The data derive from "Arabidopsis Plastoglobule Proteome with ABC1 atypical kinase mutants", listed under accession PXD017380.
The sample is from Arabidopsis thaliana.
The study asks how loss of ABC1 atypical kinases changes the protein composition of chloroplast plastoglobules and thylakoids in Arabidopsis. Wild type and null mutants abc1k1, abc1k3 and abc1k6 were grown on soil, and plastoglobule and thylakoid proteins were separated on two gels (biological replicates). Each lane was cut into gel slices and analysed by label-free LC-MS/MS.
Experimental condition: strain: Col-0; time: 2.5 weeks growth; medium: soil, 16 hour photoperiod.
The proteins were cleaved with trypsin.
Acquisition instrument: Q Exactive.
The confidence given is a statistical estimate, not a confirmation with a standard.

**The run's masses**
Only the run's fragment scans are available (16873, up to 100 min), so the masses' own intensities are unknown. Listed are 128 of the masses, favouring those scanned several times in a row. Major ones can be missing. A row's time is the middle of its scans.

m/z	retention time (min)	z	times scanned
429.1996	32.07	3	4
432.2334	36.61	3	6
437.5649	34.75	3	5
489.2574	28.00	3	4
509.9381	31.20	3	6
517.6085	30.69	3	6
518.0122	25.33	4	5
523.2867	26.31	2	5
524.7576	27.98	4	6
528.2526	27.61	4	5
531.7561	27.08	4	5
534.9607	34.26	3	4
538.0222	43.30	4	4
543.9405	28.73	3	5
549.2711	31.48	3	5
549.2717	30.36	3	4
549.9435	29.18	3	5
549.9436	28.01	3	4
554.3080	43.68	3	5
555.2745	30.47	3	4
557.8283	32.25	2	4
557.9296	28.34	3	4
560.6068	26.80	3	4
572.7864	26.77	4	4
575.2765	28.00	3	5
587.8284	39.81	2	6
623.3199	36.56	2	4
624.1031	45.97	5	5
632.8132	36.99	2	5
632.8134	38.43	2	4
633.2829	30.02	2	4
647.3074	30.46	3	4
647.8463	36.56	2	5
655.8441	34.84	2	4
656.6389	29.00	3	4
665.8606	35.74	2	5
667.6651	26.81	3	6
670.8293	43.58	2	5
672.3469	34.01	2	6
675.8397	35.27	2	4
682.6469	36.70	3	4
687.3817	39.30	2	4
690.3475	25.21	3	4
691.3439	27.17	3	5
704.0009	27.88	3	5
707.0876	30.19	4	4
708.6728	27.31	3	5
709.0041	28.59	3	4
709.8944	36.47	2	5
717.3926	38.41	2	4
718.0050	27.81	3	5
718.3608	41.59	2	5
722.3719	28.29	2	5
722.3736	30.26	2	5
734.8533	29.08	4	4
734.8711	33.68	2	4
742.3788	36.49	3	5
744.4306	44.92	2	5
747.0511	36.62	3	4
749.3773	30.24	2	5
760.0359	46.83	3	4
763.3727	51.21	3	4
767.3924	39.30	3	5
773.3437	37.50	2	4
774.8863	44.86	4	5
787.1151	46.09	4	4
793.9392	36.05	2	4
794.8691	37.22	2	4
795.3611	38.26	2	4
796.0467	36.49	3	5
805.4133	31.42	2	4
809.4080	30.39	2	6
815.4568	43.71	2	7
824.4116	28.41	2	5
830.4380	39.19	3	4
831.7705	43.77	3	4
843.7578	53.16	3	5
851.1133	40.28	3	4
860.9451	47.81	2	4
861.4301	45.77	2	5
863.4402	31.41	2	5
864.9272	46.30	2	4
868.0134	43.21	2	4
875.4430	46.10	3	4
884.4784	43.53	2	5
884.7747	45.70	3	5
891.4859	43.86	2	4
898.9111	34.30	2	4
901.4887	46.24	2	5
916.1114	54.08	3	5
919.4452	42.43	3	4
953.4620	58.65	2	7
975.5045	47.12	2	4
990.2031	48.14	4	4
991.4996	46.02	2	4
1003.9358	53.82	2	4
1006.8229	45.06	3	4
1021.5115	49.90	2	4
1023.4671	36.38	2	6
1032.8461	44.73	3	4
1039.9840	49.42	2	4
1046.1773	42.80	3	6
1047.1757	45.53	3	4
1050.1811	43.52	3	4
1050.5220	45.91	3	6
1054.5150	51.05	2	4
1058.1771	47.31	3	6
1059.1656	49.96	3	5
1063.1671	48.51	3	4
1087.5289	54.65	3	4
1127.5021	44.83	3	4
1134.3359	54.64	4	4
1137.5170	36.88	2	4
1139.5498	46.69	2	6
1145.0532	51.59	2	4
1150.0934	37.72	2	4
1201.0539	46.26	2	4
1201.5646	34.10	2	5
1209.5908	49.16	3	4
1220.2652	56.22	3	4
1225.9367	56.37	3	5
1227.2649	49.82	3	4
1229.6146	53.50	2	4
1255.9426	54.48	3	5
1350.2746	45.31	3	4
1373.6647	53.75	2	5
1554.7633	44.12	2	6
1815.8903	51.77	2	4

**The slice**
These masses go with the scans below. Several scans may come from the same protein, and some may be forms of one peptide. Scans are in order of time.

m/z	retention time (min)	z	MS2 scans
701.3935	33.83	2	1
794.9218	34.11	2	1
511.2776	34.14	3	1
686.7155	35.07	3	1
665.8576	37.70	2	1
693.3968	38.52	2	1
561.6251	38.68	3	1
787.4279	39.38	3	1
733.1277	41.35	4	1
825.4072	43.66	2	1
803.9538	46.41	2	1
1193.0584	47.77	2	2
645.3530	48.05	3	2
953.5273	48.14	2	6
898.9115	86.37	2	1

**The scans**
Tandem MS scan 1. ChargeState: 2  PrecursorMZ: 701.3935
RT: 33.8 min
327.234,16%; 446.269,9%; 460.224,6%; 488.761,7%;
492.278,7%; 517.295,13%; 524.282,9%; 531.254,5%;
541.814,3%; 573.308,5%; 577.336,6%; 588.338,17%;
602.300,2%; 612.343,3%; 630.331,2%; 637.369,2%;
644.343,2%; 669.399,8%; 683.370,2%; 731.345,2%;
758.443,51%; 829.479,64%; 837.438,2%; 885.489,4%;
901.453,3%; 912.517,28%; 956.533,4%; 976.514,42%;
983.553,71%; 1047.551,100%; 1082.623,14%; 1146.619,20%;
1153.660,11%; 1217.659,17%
Interpreted peaks: 517.30 [y5] | 588.34 [y6] | 758.44 [y8] | 829.48 [y9] | 976.51 [y10] | 488.76 [y10²⁺] | 1047.55 [y11] | 524.28 [y11²⁺] | 1146.62 [y12] | 1217.66 [y13] | 573.31 [b6] | 644.34 [b7] | 885.49 [b10] | 956.53 [b11] | 912.52 [y10-CH4SO] | 983.55 [y11-CH4SO] | 492.28 [y11-CH4SO²⁺] | 1082.62 [y12-CH4SO] | 1153.66 [y13-CH4SO] | 637.37 [b8-CH4SO] | 669.40 [precursor-CH4SO²⁺]
ID: LAAVAM(ox)AGLAAEGLK, probability 99%

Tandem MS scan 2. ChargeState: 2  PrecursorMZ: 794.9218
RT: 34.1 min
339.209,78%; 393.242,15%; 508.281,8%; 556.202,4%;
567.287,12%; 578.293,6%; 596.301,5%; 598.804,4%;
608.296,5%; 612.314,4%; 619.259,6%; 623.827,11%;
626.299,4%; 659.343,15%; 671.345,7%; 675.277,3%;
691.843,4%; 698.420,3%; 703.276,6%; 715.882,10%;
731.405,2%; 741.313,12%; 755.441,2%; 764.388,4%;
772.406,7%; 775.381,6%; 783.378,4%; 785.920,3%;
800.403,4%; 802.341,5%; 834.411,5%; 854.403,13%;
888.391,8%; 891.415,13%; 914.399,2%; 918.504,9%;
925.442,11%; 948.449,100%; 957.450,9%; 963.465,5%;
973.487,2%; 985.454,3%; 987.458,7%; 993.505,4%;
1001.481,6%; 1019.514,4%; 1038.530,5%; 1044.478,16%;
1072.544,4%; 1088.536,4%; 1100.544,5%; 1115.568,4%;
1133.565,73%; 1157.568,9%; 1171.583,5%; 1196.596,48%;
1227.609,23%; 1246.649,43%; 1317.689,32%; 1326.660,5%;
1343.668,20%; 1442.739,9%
Interpreted peaks: 508.28 [y4] | 671.35 [y5] | 834.41 [y6] | 891.42 [y7] | 948.45 [y8] | 1133.57 [y9] | 567.29 [y9²⁺] | 1246.65 [y10] | 623.83 [y10²⁺] | 1317.69 [y11] | 659.34 [y11²⁺] | 715.88 [y12²⁺] | 698.42 [b7] | 755.44 [b8] | 918.50 [b9] | 1196.60 [b11] | 598.80 [b11²⁺] | 1343.67 [b12] | 1442.74 [b13] | 1115.57 [y9-H2O] | 785.92 [precursor-H2O²⁺]
ID: GTLALK(cam)GGYYDFVK, probability 90%

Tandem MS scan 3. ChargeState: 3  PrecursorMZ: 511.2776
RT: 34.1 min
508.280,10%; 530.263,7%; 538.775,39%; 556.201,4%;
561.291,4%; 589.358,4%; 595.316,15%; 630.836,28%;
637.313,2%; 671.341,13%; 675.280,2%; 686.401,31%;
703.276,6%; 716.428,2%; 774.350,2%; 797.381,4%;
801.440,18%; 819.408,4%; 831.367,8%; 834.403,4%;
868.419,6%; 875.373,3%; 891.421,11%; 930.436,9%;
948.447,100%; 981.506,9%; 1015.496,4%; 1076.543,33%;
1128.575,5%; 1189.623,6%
Against scan 2, the neutral mass is about 57.02 Da lighter. The peaks in common include that scan's y4, y5, y6, y7 and y8. Shifted by that mass, divided by the ion's charge: scan 2's y9 to 1076.54, y9²⁺ to 538.78, y10 to 1189.62, y10²⁺ to 595.32, y11²⁺ to 630.84.
Interpreted peaks: 508.28 [y4] | 671.34 [y5] | 834.40 [y6] | 891.42 [y7] | 948.45 [y8] | 1076.54 [y9] | 538.78 [y9²⁺] | 1189.62 [y10] | 595.32 [y10²⁺] | 630.84 [y11²⁺] | 930.44 [y8-H2O] | 530.26 [y9-NH3²⁺] | 561.29 [b11-H2O²⁺]
ID: GTLALKGGYYDFVK, probability 99%

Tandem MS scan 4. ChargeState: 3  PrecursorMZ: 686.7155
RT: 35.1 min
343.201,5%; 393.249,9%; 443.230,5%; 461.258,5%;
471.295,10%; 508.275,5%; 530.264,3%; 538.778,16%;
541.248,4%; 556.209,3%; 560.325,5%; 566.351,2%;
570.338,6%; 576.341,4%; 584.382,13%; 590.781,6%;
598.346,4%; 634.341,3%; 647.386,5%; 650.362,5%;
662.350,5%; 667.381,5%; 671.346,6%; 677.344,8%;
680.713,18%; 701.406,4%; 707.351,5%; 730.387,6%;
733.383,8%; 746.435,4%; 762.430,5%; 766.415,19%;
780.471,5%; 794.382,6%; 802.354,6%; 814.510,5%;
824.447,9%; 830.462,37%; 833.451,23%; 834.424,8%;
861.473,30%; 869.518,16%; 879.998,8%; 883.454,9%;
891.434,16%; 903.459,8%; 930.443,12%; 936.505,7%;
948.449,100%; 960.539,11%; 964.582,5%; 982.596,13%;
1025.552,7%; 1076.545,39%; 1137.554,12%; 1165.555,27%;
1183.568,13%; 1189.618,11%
Against scan 2, the neutral mass is about 469.30 Da heavier. Shared peaks include that scan's y4, y5, y7 and y8. Moved by the same mass, divided by the ion's charge: that scan's b11²⁺ to 833.45 (b16²⁺ here).
Interpreted peaks: 393.25 [y3] | 508.28 [y4] | 671.35 [y5] | 891.43 [y7] | 948.45 [y8] | 1076.55 [y9] | 538.78 [y9²⁺] | 1189.62 [y10] | 766.42 [y14²⁺] | 830.46 [y15²⁺] | 880.00 [y16²⁺] | 343.20 [b7²⁺] | 869.52 [b9] | 982.60 [b10] | 833.45 [b16²⁺] | 930.44 [y8-H2O] | 530.26 [y9-NH3²⁺] | 667.38 [b7-H2O] | 780.47 [b8-H2O] | 964.58 [b10-H2O] | 824.45 [b16-H2O²⁺] | 680.71 [precursor-H2O³⁺]
ID: EGLVKGTLALKGGYYDFVK, probability 99%

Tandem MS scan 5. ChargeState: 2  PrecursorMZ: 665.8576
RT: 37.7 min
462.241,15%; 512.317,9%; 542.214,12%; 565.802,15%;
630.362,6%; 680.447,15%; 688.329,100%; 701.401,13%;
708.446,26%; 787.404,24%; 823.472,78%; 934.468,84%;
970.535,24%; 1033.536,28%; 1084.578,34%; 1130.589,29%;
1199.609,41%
Interpreted peaks: 462.24 [y3] | 688.33 [y5] | 787.40 [y6] | 934.47 [y7] | 1033.54 [y8] | 1130.59 [y9] | 565.80 [y9²⁺]
ID: VTPVFVPEWEK, probability 99%

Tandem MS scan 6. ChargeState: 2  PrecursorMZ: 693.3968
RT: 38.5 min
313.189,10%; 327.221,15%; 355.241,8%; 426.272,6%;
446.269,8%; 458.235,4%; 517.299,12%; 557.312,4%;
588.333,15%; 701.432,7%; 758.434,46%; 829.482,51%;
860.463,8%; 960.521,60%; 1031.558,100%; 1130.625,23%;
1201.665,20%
Compared with scan 1, this peptide measures about 15.99 Da lighter. Recurring here: that scan's y5, y6 and y9. Moved by the same mass: that scan's b6 to 557.31, y10 to 960.52, y11 to 1031.56, y12 to 1130.63, y13 to 1201.67.
Interpreted peaks: 517.30 [y5] | 588.33 [y6] | 829.48 [y9] | 960.52 [y10] | 1031.56 [y11] | 1130.63 [y12] | 1201.67 [y13] | 426.27 [b5] | 557.31 [b6] | 313.19 [internal-AAVA]
ID: LAAVAMAGLAAEGLK, probability 99%

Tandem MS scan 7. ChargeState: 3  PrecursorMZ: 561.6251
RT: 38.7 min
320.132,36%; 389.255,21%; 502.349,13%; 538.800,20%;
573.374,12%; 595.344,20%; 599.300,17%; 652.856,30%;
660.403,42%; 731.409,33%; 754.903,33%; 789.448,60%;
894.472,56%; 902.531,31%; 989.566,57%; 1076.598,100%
Interpreted peaks: 389.26 [y3] | 573.37 [y5] | 660.40 [y6] | 789.45 [y7] | 902.53 [y8] | 989.57 [y9] | 1076.60 [y10] | 538.80 [y10²⁺] | 595.34 [y11²⁺] | 652.86 [y12²⁺] | 754.90 [y14²⁺]
ID: SSGFDLSSLESAINKK, probability 99%

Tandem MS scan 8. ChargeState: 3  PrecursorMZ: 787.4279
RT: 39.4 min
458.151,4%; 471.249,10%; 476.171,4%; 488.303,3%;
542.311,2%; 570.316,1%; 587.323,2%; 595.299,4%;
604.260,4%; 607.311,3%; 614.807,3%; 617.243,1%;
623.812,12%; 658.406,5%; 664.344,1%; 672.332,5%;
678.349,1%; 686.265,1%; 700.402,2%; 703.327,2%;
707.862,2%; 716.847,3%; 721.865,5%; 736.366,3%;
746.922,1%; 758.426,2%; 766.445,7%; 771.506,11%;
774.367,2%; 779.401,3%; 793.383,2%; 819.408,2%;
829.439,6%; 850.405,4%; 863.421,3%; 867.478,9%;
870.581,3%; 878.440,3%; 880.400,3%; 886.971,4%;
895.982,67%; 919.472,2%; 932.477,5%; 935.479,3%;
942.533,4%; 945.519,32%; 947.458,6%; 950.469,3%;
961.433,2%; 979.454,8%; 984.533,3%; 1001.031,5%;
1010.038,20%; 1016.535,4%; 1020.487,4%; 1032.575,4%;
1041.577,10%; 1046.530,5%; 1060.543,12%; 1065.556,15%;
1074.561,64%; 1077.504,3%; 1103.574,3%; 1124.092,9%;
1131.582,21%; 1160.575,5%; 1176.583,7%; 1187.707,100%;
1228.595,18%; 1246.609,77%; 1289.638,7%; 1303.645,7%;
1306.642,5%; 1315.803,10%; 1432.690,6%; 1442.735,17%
Interpreted peaks: 488.30 [y4] | 771.51 [y7] | 870.58 [y8] | 1187.71 [y11] | 1315.80 [y12] | 658.41 [y12²⁺] | 766.45 [y14²⁺] | 867.48 [y16²⁺] | 895.98 [y17²⁺] | 945.52 [y18²⁺] | 1010.04 [y19²⁺] | 1074.56 [y20²⁺] | 1124.09 [y21²⁺] | 471.25 [b4] | 570.32 [b5] | 886.97 [y17-H2O²⁺] | 1001.03 [y19-H2O²⁺] | 1065.56 [y20-H2O²⁺] | 587.32 [internal-PGYVGL]
ID: LVEEVGSDSEKPGYVGLIELVK, probability 99%

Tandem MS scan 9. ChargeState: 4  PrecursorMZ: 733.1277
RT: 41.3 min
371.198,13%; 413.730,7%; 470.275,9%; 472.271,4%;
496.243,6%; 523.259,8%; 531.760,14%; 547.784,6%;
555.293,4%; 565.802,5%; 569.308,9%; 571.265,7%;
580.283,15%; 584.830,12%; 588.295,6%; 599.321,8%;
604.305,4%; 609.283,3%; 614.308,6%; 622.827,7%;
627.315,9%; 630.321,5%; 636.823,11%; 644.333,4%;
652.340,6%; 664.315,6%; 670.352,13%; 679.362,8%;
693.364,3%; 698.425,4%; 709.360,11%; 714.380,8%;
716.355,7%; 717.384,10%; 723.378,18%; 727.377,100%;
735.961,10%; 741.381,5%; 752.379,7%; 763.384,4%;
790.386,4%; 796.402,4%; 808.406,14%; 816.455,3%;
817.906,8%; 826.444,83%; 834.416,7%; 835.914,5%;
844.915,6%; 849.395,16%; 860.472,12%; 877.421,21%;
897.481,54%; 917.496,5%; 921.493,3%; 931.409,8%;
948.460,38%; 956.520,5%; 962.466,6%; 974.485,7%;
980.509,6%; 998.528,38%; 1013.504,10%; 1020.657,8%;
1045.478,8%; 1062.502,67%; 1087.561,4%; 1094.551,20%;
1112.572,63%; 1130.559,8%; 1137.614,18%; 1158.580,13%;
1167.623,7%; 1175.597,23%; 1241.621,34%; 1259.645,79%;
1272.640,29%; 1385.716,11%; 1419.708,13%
Interpreted peaks: 371.20 [y3] | 470.28 [y4] | 599.32 [y5] | 670.35 [y6] | 727.38 [y7] | 826.44 [y8] | 413.73 [y8²⁺] | 897.48 [y9] | 998.53 [y10] | 1112.57 [y11] | 1259.65 [y12] | 630.32 [y12²⁺] | 835.91 [b15²⁺] | 1130.56 [b21²⁺] | 652.34 [y6-H2O] | 709.36 [y7-H2O] | 980.51 [y10-H2O] | 1094.55 [y11-H2O] | 547.78 [y11-H2O²⁺] | 1241.62 [y12-H2O] | 496.24 [b5-NH3]
ID: GDLLNASYYHIVNPLFNTAVGAEVSHK, probability 90%

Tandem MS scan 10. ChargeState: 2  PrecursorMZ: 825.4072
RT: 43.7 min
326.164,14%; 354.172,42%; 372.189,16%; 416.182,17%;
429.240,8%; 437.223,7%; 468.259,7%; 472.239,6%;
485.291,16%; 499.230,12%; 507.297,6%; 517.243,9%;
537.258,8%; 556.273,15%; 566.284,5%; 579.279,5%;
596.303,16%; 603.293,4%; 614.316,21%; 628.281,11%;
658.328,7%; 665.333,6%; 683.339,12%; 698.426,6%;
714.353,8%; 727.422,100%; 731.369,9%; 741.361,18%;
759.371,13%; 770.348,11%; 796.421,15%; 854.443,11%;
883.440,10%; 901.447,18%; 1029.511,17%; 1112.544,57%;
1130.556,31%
Interpreted peaks: 372.19 [b4] | 614.32 [b6] | 901.45 [b8] | 1029.51 [b9] | 1130.56 [b10] | 596.30 [b6-H2O] | 770.35 [b7-H2O] | 883.44 [b8-H2O] | 1112.54 [b10-H2O] | 472.24 [internal-QTIE] | 517.24 [internal-C(pam)IQT]
ID: NASVLEC(pam)IQTIETAS, probability 40%

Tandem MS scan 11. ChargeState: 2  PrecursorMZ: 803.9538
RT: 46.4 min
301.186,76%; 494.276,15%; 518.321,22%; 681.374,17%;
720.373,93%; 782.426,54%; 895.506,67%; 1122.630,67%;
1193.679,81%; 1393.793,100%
Interpreted peaks: 681.37 [y5] | 782.43 [y6] | 895.51 [y7] | 1122.63 [y9] | 1193.68 [y10] | 1393.79 [y12]
ID: NVSLANLLTYPFVR, probability 90%

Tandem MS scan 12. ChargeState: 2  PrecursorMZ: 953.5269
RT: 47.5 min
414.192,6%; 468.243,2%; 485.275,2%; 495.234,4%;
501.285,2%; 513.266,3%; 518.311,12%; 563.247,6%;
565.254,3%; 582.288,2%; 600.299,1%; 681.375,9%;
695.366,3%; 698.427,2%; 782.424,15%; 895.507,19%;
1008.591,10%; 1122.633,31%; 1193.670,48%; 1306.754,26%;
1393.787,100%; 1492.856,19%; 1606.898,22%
Against scan 11, the neutral mass is about 299.15 Da heavier. Recurring here: scan 11's y5, y6, y7, y9, y10 and y12.
Interpreted peaks: 518.31 [y4] | 681.38 [y5] | 782.42 [y6] | 895.51 [y7] | 1008.59 [y8] | 1122.63 [y9] | 1193.67 [y10] | 1306.75 [y11] | 1393.79 [y12] | 1492.86 [y13] | 1606.90 [y14] | 513.27 [b5] | 600.30 [b6] | 501.29 [y4-NH3] | 582.29 [b6-H2O] | 485.28 [a5]
ID: EAVNVSLANLLTYPFVR, probability 99%

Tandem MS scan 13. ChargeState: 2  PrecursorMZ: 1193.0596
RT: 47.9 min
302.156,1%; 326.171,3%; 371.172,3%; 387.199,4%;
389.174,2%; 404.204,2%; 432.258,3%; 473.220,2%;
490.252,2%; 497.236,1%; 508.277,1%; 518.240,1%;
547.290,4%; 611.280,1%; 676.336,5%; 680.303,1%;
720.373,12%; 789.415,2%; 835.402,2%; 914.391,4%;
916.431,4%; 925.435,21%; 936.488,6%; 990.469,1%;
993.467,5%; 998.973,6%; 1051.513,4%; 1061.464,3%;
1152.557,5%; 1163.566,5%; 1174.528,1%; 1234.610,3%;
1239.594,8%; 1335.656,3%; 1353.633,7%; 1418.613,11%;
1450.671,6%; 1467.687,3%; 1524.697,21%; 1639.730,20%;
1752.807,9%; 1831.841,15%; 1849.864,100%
Interpreted peaks: 432.26 [y3] | 547.29 [y4] | 676.34 [y5] | 789.42 [y6] | 936.49 [y7] | 1051.51 [y8] | 1152.56 [y9] | 1239.59 [y10] | 1353.63 [y11] | 1467.69 [y12] | 1524.70 [y13] | 1639.73 [y14] | 1752.81 [y15] | 1849.86 [y16] | 925.44 [y16²⁺] | 998.97 [y17²⁺] | 302.16 [b3] | 1450.67 [y12-NH3] | 1831.84 [y16-H2O] | 916.43 [y16-H2O²⁺] | 990.47 [y17-NH3²⁺] | 371.17 [b4-H2O] | 518.24 [b5-H2O] | 326.17 [internal-PLD] | 497.24 [internal-PLDGN] | 611.28 [internal-PLDGNN]
ID: GLMSFPLDGNNSTDFIEDWVK, probability 99%

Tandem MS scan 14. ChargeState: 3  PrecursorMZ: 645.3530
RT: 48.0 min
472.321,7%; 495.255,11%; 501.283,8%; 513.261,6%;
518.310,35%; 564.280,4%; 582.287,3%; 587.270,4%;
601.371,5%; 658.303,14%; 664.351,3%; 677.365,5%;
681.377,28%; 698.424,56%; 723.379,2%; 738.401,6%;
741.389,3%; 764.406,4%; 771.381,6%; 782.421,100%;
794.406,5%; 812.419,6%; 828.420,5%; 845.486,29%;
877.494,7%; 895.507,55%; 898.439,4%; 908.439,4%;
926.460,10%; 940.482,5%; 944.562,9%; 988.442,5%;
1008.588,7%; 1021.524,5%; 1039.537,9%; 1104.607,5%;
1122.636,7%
Relative to scan 12, the neutral mass is about 28.00 Da heavier. Shared peaks include scan 12's b5, y4, y5, y6, y7, y8 and y9.
Interpreted peaks: 518.31 [y4] | 681.38 [y5] | 782.42 [y6] | 895.51 [y7] | 1008.59 [y8] | 1122.64 [y9] | 513.26 [b5] | 741.39 [b7] | 812.42 [b8] | 926.46 [b9] | 1039.54 [b10] | 501.28 [y4-NH3] | 664.35 [y5-NH3] | 764.41 [y6-H2O] | 877.49 [y7-H2O] | 1104.61 [y9-H2O] | 495.26 [b5-H2O] | 723.38 [b7-H2O] | 794.41 [b8-H2O] | 908.44 [b9-H2O] | 1021.52 [b10-H2O]
ID: EAVNVS(fo)LANLLTYPFVR, probability 70%

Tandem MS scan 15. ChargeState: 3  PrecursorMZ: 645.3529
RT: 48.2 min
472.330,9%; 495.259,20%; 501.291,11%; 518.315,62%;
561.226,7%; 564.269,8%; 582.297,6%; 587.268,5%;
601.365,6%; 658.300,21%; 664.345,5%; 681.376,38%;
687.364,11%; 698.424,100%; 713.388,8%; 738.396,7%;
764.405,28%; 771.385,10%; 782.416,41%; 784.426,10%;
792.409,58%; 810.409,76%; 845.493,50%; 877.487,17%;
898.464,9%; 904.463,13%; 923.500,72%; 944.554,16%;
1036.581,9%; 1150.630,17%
Interpreted peaks: 518.32 [y4] | 681.38 [y5] | 810.41 [y6] | 923.50 [y7] | 1036.58 [y8] | 1150.63 [y9] | 713.39 [b7] | 784.43 [b8] | 898.46 [b9] | 501.29 [y4-NH3] | 664.35 [y5-NH3] | 792.41 [y6-H2O] | 495.26 [b5-H2O] | 582.30 [b6-H2O]
ID: EAVNVSLANLLT(fo)YPFVR, probability 40%

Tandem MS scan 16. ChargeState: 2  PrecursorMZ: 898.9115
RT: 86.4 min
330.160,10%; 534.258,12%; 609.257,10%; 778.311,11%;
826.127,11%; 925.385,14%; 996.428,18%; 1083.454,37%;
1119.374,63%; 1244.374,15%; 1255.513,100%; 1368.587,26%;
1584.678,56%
Interpreted peaks: 778.31 [y6] | 925.39 [y7] | 996.43 [y8] | 1083.45 [y9] | 1255.51 [y11] | 1368.59 [y12] | 1584.68 [y14]
ID: VISELGDSAFE(me)DQC(cam)GR, probability 25%; VISELGDSAFED(me)QC(cam)GR, probability 15%
The fragments leave the site open.

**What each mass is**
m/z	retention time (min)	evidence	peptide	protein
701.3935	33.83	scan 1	LAAVAM(ox)AGLAAEGLK	hypothetical protein (A0A5S9X0A3)
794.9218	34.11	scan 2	GTLALK(cam)GGYYDFVK	BCA1
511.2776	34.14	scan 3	GTLALKGGYYDFVK	BCA1
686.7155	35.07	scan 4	EGLVKGTLALKGGYYDFVK	BCA1
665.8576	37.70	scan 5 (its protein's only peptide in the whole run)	VTPVFVPEWEK	hypothetical protein (A0A7G2F1J5) (rests on one peptide)
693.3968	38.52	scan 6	LAAVAMAGLAAEGLK	hypothetical protein (A0A5S9X0A3)
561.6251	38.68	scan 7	SSGFDLSSLESAINKK	hypothetical protein (A0A5S9X0A3)
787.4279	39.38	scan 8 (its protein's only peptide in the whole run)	LVEEVGSDSEKPGYVGLIELVK	hypothetical protein (A0A654FL43) (rests on one peptide)
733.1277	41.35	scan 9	GDLLNASYYHIVNPLFNTAVGAEVSHK	VDAC1
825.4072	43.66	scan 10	NASVLEC(pam)IQTIETAS (only a guess)	hypothetical protein (A0A5S9X0A3), if the peptide is right
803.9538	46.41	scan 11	NVSLANLLTYPFVR	BCA1 (or a close relative)
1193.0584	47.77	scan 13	GLMSFPLDGNNSTDFIEDWVK	BCA1 (or a close relative)
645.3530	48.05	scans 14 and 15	EAVNVS(fo)LANLLTYPFVR (uncertain)	BCA1 (or a close relative), if the peptide is right
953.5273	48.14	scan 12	EAVNVSLANLLTYPFVR	BCA1 (or a close relative)
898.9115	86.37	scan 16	VISELGDSAFE(me)DQC(cam)GR (only a guess)	BCA1, if the peptide is right

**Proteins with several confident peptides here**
- Scans 1, 6 and 7: 2 peptides of hypothetical protein (AN1_LOCUS8576, A0A5S9X0A3). These scans cover residues 49-64 and 243-257 of its 333 residues. Scan 10 may belong here too.
- Scans 2, 3, 4, 11, 12 and 13: 5 peptides of Beta carbonic anhydrase 1, chloroplastic (BCA1, P27140). These scans cover residues 235-255 and 283-318 of its 347 residues. 3 of the peptides could also come from a close relative. Scans 14, 15 and 16 may belong here too.